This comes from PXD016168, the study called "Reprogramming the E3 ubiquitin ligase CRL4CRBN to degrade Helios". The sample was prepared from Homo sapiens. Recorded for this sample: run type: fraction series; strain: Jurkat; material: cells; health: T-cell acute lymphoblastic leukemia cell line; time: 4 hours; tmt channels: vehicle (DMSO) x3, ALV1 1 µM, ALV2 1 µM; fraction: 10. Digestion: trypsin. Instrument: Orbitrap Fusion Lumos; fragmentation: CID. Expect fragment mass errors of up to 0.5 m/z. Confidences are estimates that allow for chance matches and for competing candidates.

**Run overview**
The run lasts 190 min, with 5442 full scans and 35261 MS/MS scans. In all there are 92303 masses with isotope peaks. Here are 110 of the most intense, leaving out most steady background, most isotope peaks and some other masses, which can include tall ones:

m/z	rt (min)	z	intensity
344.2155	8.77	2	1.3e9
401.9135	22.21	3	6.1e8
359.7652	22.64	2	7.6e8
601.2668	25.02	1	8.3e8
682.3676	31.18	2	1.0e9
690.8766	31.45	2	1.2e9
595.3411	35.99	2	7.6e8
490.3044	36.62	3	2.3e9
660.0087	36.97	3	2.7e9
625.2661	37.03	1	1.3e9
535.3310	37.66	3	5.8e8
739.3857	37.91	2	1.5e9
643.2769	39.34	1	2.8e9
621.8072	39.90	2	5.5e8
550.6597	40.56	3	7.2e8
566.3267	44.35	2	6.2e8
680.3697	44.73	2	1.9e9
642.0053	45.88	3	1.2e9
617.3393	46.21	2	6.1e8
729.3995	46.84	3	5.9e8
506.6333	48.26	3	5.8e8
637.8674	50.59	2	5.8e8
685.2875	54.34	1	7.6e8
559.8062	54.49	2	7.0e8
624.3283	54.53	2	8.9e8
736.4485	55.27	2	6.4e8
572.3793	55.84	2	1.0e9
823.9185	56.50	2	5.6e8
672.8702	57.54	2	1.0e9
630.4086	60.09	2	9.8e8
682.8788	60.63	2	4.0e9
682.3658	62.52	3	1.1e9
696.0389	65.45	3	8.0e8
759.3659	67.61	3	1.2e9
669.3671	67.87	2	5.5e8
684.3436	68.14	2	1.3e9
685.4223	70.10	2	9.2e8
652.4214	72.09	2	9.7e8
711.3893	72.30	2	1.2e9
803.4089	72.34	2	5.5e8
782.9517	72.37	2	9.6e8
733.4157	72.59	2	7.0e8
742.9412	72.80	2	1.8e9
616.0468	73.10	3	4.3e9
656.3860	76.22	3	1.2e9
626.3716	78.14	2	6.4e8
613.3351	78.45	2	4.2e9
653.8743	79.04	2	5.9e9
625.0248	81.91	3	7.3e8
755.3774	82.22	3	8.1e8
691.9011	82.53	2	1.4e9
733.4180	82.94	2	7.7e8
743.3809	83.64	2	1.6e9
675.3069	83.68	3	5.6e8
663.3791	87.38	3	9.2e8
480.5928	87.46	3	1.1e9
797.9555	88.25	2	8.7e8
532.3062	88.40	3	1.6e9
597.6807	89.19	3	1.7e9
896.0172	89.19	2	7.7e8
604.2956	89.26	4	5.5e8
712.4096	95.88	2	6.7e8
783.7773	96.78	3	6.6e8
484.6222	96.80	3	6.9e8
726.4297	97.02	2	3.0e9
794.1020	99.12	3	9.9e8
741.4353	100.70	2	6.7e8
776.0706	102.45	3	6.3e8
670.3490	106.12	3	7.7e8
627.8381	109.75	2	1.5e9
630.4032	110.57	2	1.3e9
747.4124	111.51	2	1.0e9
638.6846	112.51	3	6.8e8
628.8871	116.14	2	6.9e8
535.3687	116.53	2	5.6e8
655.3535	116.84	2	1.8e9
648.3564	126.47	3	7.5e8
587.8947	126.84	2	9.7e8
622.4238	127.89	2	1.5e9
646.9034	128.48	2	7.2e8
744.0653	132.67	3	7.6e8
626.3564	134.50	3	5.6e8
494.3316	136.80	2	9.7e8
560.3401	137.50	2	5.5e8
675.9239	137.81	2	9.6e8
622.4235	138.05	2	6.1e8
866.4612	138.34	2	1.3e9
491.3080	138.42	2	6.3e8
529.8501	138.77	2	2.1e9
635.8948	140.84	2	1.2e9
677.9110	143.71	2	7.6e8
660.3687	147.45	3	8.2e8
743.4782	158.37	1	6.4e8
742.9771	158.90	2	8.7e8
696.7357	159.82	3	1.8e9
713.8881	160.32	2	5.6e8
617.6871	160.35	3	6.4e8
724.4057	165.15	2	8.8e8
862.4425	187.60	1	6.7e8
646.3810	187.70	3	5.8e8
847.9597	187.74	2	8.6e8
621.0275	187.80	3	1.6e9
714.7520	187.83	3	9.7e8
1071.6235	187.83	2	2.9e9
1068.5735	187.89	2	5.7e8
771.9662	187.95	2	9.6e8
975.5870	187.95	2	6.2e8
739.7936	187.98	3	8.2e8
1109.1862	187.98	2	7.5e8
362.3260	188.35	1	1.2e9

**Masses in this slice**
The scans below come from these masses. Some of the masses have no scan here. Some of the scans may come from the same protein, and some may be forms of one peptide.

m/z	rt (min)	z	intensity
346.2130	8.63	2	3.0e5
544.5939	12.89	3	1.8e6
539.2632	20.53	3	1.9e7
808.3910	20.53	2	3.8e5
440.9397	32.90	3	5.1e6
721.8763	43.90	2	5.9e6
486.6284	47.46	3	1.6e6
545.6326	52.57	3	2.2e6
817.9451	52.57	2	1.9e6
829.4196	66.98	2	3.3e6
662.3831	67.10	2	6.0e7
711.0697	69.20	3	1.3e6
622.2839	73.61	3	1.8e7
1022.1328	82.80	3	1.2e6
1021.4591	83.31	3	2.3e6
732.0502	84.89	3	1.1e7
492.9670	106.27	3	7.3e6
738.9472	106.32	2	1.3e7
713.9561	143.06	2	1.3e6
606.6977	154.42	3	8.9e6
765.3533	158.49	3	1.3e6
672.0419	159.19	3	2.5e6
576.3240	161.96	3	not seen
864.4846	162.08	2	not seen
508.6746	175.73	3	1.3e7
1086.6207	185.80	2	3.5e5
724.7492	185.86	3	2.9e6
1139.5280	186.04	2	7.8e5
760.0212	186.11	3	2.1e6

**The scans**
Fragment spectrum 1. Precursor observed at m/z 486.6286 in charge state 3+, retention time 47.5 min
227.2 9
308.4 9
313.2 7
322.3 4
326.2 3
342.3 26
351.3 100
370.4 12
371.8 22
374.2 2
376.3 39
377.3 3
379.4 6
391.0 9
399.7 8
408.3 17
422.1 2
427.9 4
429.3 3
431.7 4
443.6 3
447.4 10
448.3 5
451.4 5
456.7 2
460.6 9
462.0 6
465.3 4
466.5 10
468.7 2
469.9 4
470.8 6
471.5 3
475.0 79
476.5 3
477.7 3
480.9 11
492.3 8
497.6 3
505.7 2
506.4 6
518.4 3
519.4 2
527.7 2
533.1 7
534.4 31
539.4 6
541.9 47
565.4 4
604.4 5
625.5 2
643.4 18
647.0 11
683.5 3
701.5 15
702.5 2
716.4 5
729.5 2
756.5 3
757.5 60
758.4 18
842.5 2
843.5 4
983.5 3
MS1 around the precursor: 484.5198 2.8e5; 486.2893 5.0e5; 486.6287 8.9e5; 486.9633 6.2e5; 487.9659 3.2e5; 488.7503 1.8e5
Fragment annotation:
- 376.3: y1
- 475.0: y2
- 604.4: y3
- 701.5: y4
- 351.3: y4 2+
- 408.3: y5 2+
- 429.3: b2
- 643.4: b4
- 757.5: b5
- 983.5: b7
- 492.3: b7 2+
- 541.9: b8 2+
- 342.3: y4-H2O 2+
- 370.4: b5-H2O 2+
- 480.9: p-H2O 3+
- 377.3: y1 isotope
- 702.5: y4 isotope
- 758.4: b5 isotope
Matches:
1. (tmt)-AQLTNPEVK(tmt) (0.99)
Source protein: Plexin-A1 (PLXNA1, Q9UIW2)

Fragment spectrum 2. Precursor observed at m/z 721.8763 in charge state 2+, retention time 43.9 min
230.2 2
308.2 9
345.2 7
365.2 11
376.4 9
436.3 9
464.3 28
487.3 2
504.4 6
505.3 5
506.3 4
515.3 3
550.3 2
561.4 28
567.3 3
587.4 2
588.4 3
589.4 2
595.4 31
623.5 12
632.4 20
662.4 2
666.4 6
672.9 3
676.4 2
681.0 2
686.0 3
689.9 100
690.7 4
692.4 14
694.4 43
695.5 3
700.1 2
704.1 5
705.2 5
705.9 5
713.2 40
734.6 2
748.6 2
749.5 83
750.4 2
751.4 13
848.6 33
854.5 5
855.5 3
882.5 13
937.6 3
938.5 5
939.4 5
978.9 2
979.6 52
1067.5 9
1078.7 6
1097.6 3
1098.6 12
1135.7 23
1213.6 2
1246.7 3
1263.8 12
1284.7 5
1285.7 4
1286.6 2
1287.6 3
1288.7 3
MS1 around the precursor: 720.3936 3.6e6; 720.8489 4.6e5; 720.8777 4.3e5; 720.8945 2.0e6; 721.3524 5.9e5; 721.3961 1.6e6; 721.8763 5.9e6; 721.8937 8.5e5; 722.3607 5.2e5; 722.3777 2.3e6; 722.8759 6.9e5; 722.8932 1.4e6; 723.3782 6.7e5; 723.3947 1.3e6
Fragment annotation: none
Matches: none found

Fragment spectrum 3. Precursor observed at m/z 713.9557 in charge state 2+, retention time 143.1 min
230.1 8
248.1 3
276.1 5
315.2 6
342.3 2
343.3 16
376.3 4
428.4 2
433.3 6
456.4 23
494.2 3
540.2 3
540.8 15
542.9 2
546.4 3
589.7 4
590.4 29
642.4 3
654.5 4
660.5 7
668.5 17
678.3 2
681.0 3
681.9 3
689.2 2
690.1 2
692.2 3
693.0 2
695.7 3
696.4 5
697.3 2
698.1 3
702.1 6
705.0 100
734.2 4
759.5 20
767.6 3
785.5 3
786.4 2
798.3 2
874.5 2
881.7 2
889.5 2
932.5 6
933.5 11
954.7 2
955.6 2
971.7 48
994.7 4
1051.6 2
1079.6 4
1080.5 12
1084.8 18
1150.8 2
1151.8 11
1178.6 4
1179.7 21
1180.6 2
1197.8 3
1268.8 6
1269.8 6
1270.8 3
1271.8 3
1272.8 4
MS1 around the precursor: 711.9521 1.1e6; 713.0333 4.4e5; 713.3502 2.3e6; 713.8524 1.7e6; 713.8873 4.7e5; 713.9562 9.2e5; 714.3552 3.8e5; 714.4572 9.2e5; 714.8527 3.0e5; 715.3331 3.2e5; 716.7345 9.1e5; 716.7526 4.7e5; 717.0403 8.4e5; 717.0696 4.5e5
Fragment annotation:
- 376.3: y1
- 433.3: y2
- 546.4: y3
- 660.5: y4
- 759.5: y5
- 874.5: y6
- 971.7: y7
- 1084.8: y8
- 343.3: b1
- 456.4: b2
- 668.5: b4
- 767.6: b5
- 881.7: b6
- 994.7: b7
- 1051.6: b8
- 642.4: y4-H2O
- 954.7: y7-NH3
- 315.2: a1
- 428.4: a2
- 705.0: p-H2O 2+
Matches:
1. (tmt)-ILPDVNLGK(tmt) (0.99)
Source protein: Sorting nexin-14 (SNX14, Q9Y5W7)

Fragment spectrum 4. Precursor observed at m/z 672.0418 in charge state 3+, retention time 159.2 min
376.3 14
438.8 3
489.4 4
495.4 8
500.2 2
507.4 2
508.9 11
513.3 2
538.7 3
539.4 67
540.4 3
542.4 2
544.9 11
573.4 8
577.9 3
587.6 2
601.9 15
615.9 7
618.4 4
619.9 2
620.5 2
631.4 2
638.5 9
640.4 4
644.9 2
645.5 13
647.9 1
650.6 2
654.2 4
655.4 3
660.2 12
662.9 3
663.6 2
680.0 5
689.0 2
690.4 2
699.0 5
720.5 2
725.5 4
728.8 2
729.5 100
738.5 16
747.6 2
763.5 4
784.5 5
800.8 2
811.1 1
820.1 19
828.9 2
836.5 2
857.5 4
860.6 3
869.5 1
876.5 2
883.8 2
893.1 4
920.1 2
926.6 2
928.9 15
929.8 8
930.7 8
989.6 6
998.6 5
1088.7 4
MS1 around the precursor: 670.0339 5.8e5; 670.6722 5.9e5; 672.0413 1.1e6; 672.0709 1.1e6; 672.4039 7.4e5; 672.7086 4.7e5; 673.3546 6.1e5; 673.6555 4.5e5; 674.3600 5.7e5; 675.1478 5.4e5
Fragment annotation:
- 376.3: y1
- 539.4: y2
- 638.5: y3
- 725.5: y4
- 926.6: y7
- 662.9: y10 2+
- 876.5: b5
- 989.6: b6
- 1088.7: b7
- 544.9: b7 2+
- 601.9: b9 2+
- 645.5: b10 2+
- 738.5: b12 2+
- 820.1: b13 2+
- 620.5: y3-H2O
- 729.5: b12-H2O 2+
- 540.4: y2 isotope
Matches:
1. (tmt)-VDM(ox)VWIVGGSSVYK(tmt) (0.99)
Source protein: Dihydrofolate reductase (DHFR, P00374)

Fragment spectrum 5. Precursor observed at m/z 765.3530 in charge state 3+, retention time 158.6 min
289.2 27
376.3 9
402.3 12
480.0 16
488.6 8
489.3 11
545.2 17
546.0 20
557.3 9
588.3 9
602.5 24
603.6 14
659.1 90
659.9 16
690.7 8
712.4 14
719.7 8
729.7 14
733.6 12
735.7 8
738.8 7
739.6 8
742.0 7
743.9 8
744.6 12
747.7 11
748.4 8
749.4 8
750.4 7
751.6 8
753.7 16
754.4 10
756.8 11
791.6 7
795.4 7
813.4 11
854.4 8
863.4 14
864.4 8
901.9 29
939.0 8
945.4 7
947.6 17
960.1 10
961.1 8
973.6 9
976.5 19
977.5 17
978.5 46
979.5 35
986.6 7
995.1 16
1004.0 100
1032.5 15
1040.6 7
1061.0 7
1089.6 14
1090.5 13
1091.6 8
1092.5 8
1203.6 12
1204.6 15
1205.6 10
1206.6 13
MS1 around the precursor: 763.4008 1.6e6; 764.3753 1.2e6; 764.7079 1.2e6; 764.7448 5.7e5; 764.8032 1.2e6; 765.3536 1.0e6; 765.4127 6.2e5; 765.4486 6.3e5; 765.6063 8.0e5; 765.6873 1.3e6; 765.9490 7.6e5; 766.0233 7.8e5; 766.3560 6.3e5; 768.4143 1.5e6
Fragment annotation:
- 289.2: y3
- 402.3: y4
- 588.3: y5
- 748.4: y6
- 863.4: y7
- 978.5: y8
- 901.9: y15 2+
- 712.4: b4
- 813.4: b5
- 976.5: b6
- 1089.6: b7
- 1203.6: b8
- 602.5: b8 2+
- 659.1: b9 2+
- 795.4: b5-H2O
- 864.4: y7 isotope
- 979.5: y8 isotope
Matches:
1. (tmt)-DM(ox)GYTYLNIDDC(cam)WIGGR (0.99)
Source protein: Alpha-N-acetylgalactosaminidase (NAGA, P17050)

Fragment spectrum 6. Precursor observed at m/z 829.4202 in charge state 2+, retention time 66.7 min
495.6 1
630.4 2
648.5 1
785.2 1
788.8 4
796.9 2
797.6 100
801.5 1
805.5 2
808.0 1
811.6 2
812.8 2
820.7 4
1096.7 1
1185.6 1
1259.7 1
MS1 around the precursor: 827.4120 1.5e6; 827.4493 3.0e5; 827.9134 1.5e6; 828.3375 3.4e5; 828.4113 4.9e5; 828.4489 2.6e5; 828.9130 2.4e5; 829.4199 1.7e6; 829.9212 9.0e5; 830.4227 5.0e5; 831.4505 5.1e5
Fragment annotation:
- 820.7: p-H2O 2+
Matches:
1. (tmt)-NAM(ox)GFSQGGQFLR (0.60)
Source protein: Palmitoyl-protein thioesterase 1 (PPT1, P50897), if the peptide is right

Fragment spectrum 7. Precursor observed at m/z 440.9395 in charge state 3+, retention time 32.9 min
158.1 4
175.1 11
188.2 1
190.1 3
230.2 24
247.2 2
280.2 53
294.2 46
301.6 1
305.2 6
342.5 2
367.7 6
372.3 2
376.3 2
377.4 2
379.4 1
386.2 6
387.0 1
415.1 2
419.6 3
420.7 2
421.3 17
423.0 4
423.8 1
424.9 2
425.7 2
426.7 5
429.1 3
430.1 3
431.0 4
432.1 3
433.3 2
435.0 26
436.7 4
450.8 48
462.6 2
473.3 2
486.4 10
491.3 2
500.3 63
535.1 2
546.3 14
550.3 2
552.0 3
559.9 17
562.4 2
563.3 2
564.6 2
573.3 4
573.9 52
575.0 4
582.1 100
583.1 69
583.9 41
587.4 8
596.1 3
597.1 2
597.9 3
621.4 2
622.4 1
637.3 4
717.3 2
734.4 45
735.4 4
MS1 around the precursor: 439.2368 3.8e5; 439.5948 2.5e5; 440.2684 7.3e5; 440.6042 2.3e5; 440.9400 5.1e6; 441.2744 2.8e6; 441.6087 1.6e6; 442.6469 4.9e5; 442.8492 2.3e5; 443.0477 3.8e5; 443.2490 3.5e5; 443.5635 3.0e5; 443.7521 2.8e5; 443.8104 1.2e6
Fragment annotation:
- 175.1: y1
- 421.3: y3
- 637.3: y5
- 734.4: y6
- 367.7: y6 2+
- 587.4: b1
- 294.2: b1 2+
- 450.8: b4 2+
- 500.3: b5 2+
- 573.9: b6 2+
- 158.1: y1-NH3
- 305.2: y2-NH3
- 435.0: p-H2O 3+
- 735.4: y6 isotope
Matches:
1. (tmt)-K(tmt)PSEVFR (0.99)
Source protein: Protein Jade-1 (JADE1, Q6IE81) (or a close relative)

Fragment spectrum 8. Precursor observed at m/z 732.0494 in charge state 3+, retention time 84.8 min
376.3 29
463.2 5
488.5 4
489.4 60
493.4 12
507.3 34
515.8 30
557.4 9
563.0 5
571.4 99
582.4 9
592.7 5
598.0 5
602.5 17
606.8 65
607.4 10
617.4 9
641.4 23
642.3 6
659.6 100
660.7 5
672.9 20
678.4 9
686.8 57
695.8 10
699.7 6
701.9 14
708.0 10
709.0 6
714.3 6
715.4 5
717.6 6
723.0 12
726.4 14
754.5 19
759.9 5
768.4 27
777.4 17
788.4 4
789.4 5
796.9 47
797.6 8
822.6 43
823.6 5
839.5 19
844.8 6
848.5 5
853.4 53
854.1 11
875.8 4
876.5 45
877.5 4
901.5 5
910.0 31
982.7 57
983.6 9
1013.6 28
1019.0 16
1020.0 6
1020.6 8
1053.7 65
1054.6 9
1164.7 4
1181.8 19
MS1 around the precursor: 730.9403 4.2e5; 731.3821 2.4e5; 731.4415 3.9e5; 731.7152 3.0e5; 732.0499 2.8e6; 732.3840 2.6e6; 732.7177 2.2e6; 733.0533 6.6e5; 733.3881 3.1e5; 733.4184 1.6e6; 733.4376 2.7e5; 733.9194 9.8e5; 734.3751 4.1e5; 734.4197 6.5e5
Fragment annotation:
- 376.3: y1
- 489.4: y2
- 602.5: y3
- 659.6: y4
- 822.6: y5
- 982.7: y6
- 1053.7: y7
- 1181.8: y8
- 789.4: y11 2+
- 617.4: b3
- 777.4: b4
- 876.5: b5
- 1013.6: b6
- 507.3: b6 2+
- 571.4: b7 2+
- 606.8: b8 2+
- 686.8: b9 2+
- 768.4: b10 2+
- 796.9: b11 2+
- 853.4: b12 2+
- 910.0: b13 2+
- 1164.7: y8-NH3
- 598.0: b8-H2O 2+
- 848.5: a5
- 726.4: p-H2O 3+
- 660.7: y4 isotope
- 823.6: y5 isotope
- 877.5: b5 isotope
- 983.6: y6 isotope
- 1054.6: y7 isotope
Matches:
1. (tmt)-C(cam)NIC(cam)VHQAC(cam)YGILK(tmt) (0.99)
Source protein: Protein Jade-1 (JADE1, Q6IE81)

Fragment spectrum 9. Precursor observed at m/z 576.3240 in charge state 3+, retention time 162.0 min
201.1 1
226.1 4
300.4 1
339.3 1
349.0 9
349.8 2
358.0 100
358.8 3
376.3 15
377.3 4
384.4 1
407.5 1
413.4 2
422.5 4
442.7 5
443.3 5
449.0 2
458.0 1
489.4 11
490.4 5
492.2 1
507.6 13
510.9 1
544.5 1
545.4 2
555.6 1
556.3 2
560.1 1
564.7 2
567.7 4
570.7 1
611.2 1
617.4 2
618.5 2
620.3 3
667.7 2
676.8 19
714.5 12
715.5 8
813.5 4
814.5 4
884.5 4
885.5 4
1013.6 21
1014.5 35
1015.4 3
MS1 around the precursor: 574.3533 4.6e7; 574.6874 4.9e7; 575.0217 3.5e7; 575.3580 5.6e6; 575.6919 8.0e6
Fragment annotation:
- 376.3: y1
- 489.4: y2
- 617.4: y3
- 714.5: y4
- 358.0: y4 2+
- 422.5: y5 2+
- 813.5: b4
- 884.5: b5
- 442.7: b5 2+
- 1013.6: b6
- 507.6: b6 2+
- 676.8: b9 2+
- 413.4: y5-H2O 2+
- 377.3: y1 isotope
- 490.4: y2 isotope
Matches:
1. (tmt)-YFSWAEPQLK(tmt) (0.99)
Source protein: Proline and serine-rich protein 1 (PROSER1, Q86XN7)

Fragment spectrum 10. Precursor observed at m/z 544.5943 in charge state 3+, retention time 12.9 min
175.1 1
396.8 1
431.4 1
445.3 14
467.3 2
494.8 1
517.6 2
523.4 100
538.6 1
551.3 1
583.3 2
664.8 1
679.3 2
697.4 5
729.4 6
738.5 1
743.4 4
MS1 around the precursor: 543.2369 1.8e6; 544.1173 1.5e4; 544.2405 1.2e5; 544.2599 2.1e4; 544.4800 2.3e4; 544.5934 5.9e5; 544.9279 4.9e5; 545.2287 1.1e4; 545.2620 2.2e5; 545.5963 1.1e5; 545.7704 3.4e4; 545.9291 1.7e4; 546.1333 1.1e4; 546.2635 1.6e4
Fragment annotation:
- 743.4: y5
- 445.3: b5 2+
- 729.4: b9 2+
Matches:
1. (tmt)-RPYQDM(ox)EYER (0.90)
Source protein: Isoform 5 of RNA-binding protein 10 (RBM10, P98175-5)

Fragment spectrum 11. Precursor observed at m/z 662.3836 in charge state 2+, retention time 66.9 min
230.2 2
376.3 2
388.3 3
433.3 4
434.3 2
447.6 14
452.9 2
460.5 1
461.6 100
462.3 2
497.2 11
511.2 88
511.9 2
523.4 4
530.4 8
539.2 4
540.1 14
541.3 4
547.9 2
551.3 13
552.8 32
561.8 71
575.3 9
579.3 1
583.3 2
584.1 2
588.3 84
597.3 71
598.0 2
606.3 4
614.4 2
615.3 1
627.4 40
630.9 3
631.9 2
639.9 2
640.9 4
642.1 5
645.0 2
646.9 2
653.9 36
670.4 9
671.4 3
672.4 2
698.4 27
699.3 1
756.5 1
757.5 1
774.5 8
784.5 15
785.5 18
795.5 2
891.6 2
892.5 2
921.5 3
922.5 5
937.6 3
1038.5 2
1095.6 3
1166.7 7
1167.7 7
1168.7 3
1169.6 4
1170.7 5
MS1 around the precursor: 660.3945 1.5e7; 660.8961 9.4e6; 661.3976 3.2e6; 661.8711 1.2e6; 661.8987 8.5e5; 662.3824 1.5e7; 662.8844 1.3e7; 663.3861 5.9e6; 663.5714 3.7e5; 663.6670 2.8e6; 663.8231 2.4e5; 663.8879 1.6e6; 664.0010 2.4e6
Fragment annotation: none
Matches: unknown

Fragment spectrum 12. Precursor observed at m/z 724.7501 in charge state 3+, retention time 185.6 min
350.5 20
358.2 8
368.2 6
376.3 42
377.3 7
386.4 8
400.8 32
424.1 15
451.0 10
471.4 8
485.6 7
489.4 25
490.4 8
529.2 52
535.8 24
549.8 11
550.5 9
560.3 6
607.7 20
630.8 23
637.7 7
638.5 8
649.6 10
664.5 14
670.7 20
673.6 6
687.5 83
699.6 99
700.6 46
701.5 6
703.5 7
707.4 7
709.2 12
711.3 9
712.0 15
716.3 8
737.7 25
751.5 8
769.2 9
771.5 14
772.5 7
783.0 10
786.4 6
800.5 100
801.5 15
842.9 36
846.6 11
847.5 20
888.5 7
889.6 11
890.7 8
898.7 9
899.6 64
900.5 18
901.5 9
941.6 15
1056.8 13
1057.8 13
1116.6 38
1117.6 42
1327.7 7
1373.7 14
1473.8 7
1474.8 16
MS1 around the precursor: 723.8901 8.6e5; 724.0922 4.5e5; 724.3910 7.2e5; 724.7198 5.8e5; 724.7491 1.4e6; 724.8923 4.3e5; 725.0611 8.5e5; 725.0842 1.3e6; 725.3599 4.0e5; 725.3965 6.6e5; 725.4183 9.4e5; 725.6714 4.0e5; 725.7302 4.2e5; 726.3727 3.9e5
Fragment annotation:
- 376.3: y1
- 489.4: y2
- 699.6: y4
- 350.5: y4 2+
- 846.6: y5
- 424.1: y5 2+
- 1056.8: y7
- 529.2: y7 2+
- 358.2: b1
- 771.5: b5
- 386.4: b5 2+
- 451.0: b6 2+
- 1116.6: b8
- 607.7: b9 2+
- 1473.8: b11
- 737.7: b11 2+
- 842.9: b13 2+
- 471.4: y2-H2O
- 549.8: b8-H2O 2+
- 377.3: y1 isotope
- 490.4: y2 isotope
- 700.6: y4 isotope
- 772.5: b5 isotope
Matches:
1. (tmt)-QEQGVESEPLFPILK(tmt) (0.99)
Source protein: Splicing factor Cactin (CACTIN, Q8WUQ7)

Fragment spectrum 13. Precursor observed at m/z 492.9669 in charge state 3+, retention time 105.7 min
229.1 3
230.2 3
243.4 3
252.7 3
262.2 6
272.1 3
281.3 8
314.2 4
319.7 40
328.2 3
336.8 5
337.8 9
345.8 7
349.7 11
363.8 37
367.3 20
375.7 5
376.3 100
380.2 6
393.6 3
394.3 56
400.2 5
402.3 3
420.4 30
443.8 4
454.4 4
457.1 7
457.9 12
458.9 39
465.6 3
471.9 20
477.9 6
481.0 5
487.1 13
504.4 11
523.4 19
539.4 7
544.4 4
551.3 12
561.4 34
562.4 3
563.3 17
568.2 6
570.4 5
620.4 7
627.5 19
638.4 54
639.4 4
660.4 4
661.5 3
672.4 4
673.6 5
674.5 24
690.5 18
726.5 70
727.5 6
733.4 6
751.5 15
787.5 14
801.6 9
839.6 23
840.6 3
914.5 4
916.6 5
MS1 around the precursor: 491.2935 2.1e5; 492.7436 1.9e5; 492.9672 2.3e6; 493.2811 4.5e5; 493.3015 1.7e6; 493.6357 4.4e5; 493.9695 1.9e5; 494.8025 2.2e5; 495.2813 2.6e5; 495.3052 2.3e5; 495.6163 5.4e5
Fragment annotation:
- 376.3: y1
- 504.4: y2
- 252.7: y2 2+
- 561.4: y3
- 690.5: y4
- 345.8: y4 2+
- 402.3: y5 2+
- 674.5: b4
- 337.8: b4 2+
- 787.5: b5
- 394.3: b5 2+
- 551.3: b8 2+
- 672.4: y4-H2O
- 523.4: y7-H2O 2+
- 458.9: y6 2+ or b6 2+
- 562.4: y3 isotope
Matches:
1. (tmt)-AIM(ox)LLEGQK(tmt) (0.95)
Source protein: Epimerase family protein SDR39U1 (SDR39U1, Q9NRG7)

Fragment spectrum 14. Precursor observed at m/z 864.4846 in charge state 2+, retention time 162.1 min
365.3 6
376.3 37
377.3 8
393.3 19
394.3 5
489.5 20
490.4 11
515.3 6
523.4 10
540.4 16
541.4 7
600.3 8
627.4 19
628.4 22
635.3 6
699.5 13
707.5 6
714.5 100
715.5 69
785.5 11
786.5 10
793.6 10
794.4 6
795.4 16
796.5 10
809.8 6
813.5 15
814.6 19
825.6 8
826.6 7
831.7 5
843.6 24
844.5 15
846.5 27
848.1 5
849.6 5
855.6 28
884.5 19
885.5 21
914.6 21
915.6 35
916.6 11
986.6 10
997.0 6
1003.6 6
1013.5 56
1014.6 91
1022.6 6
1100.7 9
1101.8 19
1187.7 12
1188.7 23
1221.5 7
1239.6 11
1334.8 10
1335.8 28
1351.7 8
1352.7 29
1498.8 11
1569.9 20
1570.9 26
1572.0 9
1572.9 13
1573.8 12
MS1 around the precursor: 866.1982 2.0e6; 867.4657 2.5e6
Fragment annotation:
- 376.3: y1
- 489.5: y2
- 714.5: y4
- 843.6: y5
- 914.6: y6
- 1100.7: y7
- 1187.7: y8
- 1334.8: y9
- 393.3: b1
- 540.4: b2
- 627.4: b3
- 813.5: b4
- 884.5: b5
- 1013.5: b6
- 1351.7: b9
- 600.3: y3-NH3
- 825.6: y5-H2O
- 523.4: b2-NH3
- 795.4: b4-H2O
- 1221.5: b8-NH3
- 365.3: a1
- 785.5: a4
- 377.3: y1 isotope
- 394.3: b1 isotope
- 541.4: b2 isotope
- 796.5: b4-H2O isotope
- 844.5: y5 isotope
Matches:
1. (tmt)-YFSWAEPQLK(tmt) isolated at M+1 (0.99)
Source protein: Proline and serine-rich protein 1 (PROSER1, Q86XN7)

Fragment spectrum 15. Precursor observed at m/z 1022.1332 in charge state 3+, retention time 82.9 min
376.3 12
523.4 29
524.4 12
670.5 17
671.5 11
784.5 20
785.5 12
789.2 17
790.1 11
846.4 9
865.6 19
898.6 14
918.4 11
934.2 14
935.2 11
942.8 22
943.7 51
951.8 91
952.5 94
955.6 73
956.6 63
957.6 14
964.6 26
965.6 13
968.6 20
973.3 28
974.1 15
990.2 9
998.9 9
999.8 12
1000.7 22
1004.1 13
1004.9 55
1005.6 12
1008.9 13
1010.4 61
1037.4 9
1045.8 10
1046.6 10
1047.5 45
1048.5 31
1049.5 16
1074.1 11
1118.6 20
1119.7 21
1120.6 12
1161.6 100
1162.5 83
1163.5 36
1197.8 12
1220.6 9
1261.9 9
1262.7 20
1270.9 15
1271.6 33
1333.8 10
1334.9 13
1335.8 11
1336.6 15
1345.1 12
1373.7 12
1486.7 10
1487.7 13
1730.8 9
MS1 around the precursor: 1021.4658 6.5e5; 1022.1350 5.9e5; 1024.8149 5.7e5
Fragment annotation:
- 376.3: y1
- 523.4: y2
- 670.5: y3
- 784.5: y4
- 898.6: y5
- 955.6: y6
- 1118.6: y7
- 1333.8: y9
- 789.2: y11 2+
- 846.4: y12 2+
- 951.8: y14 2+
- 1008.9: y15 2+
- 918.4: b6
- 1047.5: b7
- 1161.6: b8
- 1373.7: b10
- 1487.7: b11
- 1730.8: b13
- 973.3: b15 2+
- 1197.8: b19 2+
- 964.6: b15-H2O 2+
- 524.4: y2 isotope
- 785.5: y4 isotope
- 1048.5: b7 isotope
- 1162.5: b8 isotope
Matches:
1. (tmt)-NTDDNEENPN(deam)NNENTYGNNFFK(tmt) isolated at M+1 (0.25)
2. (tmt)-NTDDNEENPNN(deam)NENTYGNNFFK(tmt) isolated at M+1 (0.20)
3. (tmt)-NTDDNEENPNNNENTYGNNFFK(tmt) isolated at M+2 (0.15)
4. (tmt)-NTDDNEEN(deam)PNNNENTYGNNFFK(tmt) isolated at M+1 (0.10)
Source protein: Testis-specific Y-encoded-like protein 2 (TSPYL2, Q9H2G4), if the peptide is right

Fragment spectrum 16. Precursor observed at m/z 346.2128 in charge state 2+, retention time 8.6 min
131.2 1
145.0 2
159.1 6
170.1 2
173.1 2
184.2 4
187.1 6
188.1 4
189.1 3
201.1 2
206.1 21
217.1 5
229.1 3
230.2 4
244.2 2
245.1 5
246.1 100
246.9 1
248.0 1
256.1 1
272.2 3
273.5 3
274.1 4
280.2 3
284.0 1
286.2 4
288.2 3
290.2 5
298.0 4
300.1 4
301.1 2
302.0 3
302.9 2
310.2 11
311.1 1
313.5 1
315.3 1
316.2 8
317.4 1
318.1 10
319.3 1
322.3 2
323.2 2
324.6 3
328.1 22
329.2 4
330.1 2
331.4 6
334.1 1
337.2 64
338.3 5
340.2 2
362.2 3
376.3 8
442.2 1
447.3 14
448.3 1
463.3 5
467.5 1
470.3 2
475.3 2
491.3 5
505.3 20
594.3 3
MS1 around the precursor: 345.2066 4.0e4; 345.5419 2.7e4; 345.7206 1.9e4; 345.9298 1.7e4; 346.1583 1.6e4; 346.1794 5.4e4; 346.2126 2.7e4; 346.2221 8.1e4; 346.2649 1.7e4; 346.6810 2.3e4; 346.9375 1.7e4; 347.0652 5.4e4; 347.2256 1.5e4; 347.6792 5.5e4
Fragment annotation: none
Matches: no peptide assigned

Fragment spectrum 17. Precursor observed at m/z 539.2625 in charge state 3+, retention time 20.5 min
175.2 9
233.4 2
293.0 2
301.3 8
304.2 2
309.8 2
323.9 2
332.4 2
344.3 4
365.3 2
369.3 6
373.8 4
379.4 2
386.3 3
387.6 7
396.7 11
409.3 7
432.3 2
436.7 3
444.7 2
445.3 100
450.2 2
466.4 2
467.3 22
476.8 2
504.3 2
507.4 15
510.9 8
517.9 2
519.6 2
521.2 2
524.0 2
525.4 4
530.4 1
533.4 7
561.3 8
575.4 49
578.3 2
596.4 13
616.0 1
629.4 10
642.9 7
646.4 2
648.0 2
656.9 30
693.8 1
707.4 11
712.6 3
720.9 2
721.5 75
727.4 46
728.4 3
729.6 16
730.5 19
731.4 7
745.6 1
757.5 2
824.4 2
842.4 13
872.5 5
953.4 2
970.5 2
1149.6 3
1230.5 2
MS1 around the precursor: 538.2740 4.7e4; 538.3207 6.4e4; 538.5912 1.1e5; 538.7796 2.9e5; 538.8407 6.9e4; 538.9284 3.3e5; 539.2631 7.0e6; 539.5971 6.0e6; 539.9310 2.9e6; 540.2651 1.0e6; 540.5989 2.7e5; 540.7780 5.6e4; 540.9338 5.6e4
Against scan 10, the neutral mass is about 16.00 Da lighter. Recurring here: scan 10's b5 2+. Moved by the same mass, divided by the ion's charge: that scan's b9 2+ to 721.5, y5 to 727.4.
Fragment annotation:
- 175.2: y1
- 304.2: y2
- 467.3: y3
- 596.4: y4
- 727.4: y5
- 842.4: y6
- 970.5: y7
- 1230.5: y9
- 386.3: b1
- 646.4: b3
- 323.9: b3 2+
- 445.3: b5 2+
- 510.9: b6 2+
- 1149.6: b7
- 575.4: b7 2+
- 656.9: b8 2+
- 721.5: b9 2+
- 824.4: y6-H2O
- 953.4: y7-NH3
- 629.4: b3-NH3
- 757.5: b4-NH3
- 872.5: b5-NH3
- 648.0: b8-H2O 2+
- 712.6: b9-H2O 2+
- 533.4: p-H2O 3+
- 728.4: y5 isotope
Matches:
1. (tmt)-RPYQDMEYER (0.99)
Source protein: Isoform 5 of RNA-binding protein 10 (RBM10, P98175-5)

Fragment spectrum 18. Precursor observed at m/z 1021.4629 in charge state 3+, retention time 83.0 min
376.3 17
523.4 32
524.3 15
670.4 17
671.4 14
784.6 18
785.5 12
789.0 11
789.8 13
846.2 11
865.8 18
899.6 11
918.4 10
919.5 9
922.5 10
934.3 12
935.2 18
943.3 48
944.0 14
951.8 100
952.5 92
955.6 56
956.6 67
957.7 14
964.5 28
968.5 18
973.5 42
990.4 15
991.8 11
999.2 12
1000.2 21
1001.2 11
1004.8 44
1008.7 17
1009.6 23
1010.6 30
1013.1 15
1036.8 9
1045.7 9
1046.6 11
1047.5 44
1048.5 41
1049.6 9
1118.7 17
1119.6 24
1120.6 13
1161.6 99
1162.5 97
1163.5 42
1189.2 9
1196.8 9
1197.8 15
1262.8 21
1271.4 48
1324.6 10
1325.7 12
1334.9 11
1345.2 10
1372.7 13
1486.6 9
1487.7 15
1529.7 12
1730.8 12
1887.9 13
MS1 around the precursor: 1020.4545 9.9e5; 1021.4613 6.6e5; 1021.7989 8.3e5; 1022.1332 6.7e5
Fragment annotation:
- 376.3: y1
- 523.4: y2
- 670.4: y3
- 784.6: y4
- 955.6: y6
- 1118.7: y7
- 789.0: y11 2+
- 846.2: y12 2+
- 951.8: y14 2+
- 1008.7: y15 2+
- 918.4: b6
- 1047.5: b7
- 1161.6: b8
- 1372.7: b10
- 1486.6: b11
- 865.8: b13 2+
- 922.5: b14 2+
- 1045.7: b16-H2O 2+
Matches:
1. (tmt)-NTDDNEENPNNNENTYGNNFFK(tmt) (0.99)
Source protein: Testis-specific Y-encoded-like protein 2 (TSPYL2, Q9H2G4)

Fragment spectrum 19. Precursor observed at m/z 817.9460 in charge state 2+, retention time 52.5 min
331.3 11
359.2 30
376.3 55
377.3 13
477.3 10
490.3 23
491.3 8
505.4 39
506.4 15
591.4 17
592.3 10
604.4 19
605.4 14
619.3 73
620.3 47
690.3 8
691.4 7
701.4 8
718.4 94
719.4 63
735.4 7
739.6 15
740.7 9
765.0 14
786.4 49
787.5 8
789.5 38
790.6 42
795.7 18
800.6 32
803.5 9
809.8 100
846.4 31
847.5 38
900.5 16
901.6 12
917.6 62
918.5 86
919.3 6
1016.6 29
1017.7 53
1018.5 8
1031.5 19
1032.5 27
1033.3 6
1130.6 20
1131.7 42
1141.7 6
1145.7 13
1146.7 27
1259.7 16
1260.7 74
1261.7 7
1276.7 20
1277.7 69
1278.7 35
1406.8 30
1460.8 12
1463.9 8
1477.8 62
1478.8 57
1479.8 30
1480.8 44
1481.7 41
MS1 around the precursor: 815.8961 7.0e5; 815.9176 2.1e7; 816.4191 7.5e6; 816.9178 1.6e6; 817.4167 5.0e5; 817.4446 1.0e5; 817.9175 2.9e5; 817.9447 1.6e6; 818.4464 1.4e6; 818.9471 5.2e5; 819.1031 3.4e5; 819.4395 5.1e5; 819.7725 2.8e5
Fragment annotation:
- 376.3: y1
- 505.4: y2
- 604.4: y3
- 789.5: y5
- 917.6: y6
- 1016.6: y7
- 1145.7: y8
- 1276.7: y9
- 359.2: b1
- 490.3: b2
- 619.3: b3
- 846.4: b5
- 1031.5: b7
- 1130.6: b8
- 1259.7: b9
- 331.3: a1
- 591.4: a3
- 690.3: a4
- 701.4: y4-NH3 or b4-NH3
- 718.4: b4 or y4
- 900.5: y6-NH3 or b6-NH3
- 809.8: p-NH3 2+
- 377.3: y1 isotope
- 491.3: b2 isotope
- 506.4: y2 isotope
Matches:
1. (tmt)-EMEVQANVEK(tmt) (0.99)
Source protein: Plexin-A1 (PLXNA1, Q9UIW2)

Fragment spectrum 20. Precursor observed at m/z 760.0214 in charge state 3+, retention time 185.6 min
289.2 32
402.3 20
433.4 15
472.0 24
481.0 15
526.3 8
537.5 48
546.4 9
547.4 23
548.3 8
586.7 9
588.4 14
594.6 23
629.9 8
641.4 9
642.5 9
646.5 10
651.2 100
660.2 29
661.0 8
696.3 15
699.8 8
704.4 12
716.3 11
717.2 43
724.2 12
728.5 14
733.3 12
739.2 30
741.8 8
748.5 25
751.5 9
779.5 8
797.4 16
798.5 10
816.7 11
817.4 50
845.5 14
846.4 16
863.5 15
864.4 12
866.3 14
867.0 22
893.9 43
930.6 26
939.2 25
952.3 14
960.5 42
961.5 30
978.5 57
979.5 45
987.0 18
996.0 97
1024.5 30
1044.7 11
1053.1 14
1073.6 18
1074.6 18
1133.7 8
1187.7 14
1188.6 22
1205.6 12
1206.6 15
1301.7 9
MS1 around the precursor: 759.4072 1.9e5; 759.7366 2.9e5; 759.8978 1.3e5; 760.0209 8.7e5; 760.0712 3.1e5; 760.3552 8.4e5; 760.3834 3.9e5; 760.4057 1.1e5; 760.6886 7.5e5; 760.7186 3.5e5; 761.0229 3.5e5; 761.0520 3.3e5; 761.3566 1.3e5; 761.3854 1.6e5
Compared with scan 5, the neutral mass is about 15.99 Da lighter. Shared peaks include that scan's y3, y4, y5, y6, y7 and y8. Moved by the same mass: scan 5's b4 to 696.3, b5 to 797.4, b6 to 960.5, b7 to 1073.6, b8 to 1187.7.
Fragment annotation:
- 289.2: y3
- 402.3: y4
- 588.4: y5
- 748.5: y6
- 863.5: y7
- 978.5: y8
- 546.4: y9 2+
- 1205.6: y10
- 741.8: y12 2+
- 696.3: b4
- 797.4: b5
- 960.5: b6
- 1073.6: b7
- 1187.7: b8
- 651.2: b9 2+
- 939.2: b13 2+
- 1301.7: y11-NH3
- 779.5: b5-H2O
- 481.0: y8-H2O 2+ or b6 2+
- 537.5: b7 2+ or y9-H2O 2+
- 798.5: b5 isotope
- 961.5: b6 isotope
- 979.5: y8 isotope
Matches:
1. (tmt)-DMGYTYLNIDDC(cam)WIGGR (0.99)
Source protein: Alpha-N-acetylgalactosaminidase (NAGA, P17050)

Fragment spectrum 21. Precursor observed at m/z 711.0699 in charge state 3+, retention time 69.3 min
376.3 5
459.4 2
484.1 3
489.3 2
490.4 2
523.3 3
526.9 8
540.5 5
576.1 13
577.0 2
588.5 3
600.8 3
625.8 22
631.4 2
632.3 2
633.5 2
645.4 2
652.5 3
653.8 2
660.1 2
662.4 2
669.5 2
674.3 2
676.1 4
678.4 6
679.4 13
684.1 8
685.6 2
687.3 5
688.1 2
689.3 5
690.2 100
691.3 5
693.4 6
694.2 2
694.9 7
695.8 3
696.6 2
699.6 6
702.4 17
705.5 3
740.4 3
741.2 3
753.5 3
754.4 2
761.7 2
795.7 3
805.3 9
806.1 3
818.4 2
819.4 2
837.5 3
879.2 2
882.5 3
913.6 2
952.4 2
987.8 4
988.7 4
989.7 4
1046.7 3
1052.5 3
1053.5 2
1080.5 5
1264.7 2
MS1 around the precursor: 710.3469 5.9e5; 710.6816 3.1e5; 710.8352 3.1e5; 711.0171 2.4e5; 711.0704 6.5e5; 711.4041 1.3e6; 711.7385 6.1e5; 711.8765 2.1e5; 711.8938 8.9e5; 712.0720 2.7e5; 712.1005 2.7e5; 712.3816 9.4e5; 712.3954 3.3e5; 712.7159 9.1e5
Fragment annotation:
- 376.3: y1
- 523.3: y2
- 652.5: y3
- 753.5: y4
- 882.5: y5
- 1052.5: y7
- 526.9: y7 2+
- 837.5: b3
- 576.1: b6 2+
- 625.8: b7 2+
- 690.2: b8 2+
- 740.4: b9 2+
- 805.3: b10 2+
- 819.4: b3-H2O
- 1053.5: y7 isotope
Matches:
1. (tmt)-SK(tmt)YEIAVETEM(ox)K(tmt) (0.99)
Source protein: Replication factor C subunit 1 (RFC1, P35251)

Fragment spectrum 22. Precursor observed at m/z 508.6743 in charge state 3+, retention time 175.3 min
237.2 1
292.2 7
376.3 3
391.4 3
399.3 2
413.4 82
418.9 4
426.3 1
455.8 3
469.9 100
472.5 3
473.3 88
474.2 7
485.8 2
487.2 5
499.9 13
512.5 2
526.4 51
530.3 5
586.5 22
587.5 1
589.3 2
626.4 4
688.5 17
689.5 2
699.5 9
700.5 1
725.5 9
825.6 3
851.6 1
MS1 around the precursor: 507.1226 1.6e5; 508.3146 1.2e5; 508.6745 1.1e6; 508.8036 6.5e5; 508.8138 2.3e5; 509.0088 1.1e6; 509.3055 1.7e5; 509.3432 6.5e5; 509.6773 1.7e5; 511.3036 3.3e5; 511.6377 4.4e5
Fragment annotation:
- 376.3: y1
- 473.3: y2
- 586.5: y3
- 699.5: y4
- 418.9: y5 2+
- 688.5: b4
- 825.6: b5
- 413.4: b5 2+
- 469.9: b6 2+
- 526.4: b7 2+
- 474.2: y2 isotope
- 587.5: y3 isotope
- 689.5: b4 isotope
- 700.5: y4 isotope
Matches:
1. (tmt)-LFVVHLLPK(tmt) (0.99)
Source protein: Centrosomal protein of 72 kDa (CEP72, Q9P209)

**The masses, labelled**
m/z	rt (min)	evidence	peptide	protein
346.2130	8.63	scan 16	unassigned	-
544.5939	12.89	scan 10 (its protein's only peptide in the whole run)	(tmt)-RPYQDM(ox)EYER	RBM10 (rests on one peptide)
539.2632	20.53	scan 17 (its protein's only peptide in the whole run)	(tmt)-RPYQDMEYER	RBM10 (rests on one peptide)
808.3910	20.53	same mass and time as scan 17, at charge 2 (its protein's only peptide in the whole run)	(tmt)-RPYQDMEYER	RBM10 (rests on one peptide)
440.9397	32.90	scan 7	(tmt)-K(tmt)PSEVFR	JADE1 (or a close relative)
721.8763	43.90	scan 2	unassigned	-
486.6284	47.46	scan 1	(tmt)-AQLTNPEVK(tmt)	PLXNA1
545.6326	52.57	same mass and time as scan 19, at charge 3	(tmt)-EMEVQANVEK(tmt)	PLXNA1
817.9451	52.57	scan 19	(tmt)-EMEVQANVEK(tmt)	PLXNA1
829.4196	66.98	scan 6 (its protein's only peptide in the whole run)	(tmt)-NAM(ox)GFSQGGQFLR (uncertain)	PPT1, if the peptide is right (rests on one peptide)
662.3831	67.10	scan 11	unassigned	-
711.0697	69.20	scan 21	(tmt)-SK(tmt)YEIAVETEM(ox)K(tmt)	RFC1
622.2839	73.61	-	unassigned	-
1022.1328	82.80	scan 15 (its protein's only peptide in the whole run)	(tmt)-NTDDNEENPN(deam)NNENTYGNNFFK(tmt) isolated at M+1 (only a guess)	TSPYL2, if the peptide is right (rests on one peptide)
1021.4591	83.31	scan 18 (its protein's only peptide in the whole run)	(tmt)-NTDDNEENPNNNENTYGNNFFK(tmt)	TSPYL2 (rests on one peptide)
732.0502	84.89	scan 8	(tmt)-C(cam)NIC(cam)VHQAC(cam)YGILK(tmt)	JADE1
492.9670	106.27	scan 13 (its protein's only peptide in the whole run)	(tmt)-AIM(ox)LLEGQK(tmt)	SDR39U1 (rests on one peptide)
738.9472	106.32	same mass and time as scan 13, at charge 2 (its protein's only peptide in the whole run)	(tmt)-AIM(ox)LLEGQK(tmt)	SDR39U1 (rests on one peptide)
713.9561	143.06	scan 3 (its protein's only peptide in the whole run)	(tmt)-ILPDVNLGK(tmt)	SNX14 (rests on one peptide)
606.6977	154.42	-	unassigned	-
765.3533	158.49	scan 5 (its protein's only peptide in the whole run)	(tmt)-DM(ox)GYTYLNIDDC(cam)WIGGR	NAGA (rests on one peptide)
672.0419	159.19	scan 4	(tmt)-VDM(ox)VWIVGGSSVYK(tmt)	DHFR
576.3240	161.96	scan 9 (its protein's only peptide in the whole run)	(tmt)-YFSWAEPQLK(tmt)	PROSER1 (rests on one peptide)
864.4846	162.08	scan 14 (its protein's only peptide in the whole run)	(tmt)-YFSWAEPQLK(tmt) isolated at M+1	PROSER1 (rests on one peptide)
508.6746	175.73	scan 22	(tmt)-LFVVHLLPK(tmt)	CEP72
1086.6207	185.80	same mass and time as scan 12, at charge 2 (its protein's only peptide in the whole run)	(tmt)-QEQGVESEPLFPILK(tmt)	CACTIN (rests on one peptide)
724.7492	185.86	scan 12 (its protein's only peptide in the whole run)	(tmt)-QEQGVESEPLFPILK(tmt)	CACTIN (rests on one peptide)
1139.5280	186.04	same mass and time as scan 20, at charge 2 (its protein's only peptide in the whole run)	(tmt)-DMGYTYLNIDDC(cam)WIGGR	NAGA (rests on one peptide)
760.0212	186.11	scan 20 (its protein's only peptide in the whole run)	(tmt)-DMGYTYLNIDDC(cam)WIGGR	NAGA (rests on one peptide)

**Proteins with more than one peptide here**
- Scans 1 and 19: 2 peptides of Plexin-A1 (PLXNA1, Q9UIW2). These scans cover residues 1033-1041 and 1344-1353 of its 1896 residues.
- Scans 7 and 8: 2 peptides of Protein Jade-1 (JADE1, Q6IE81). These scans cover residues 43-49 and 226-239 of its 842 residues. 1 of the peptides could also come from a close relative.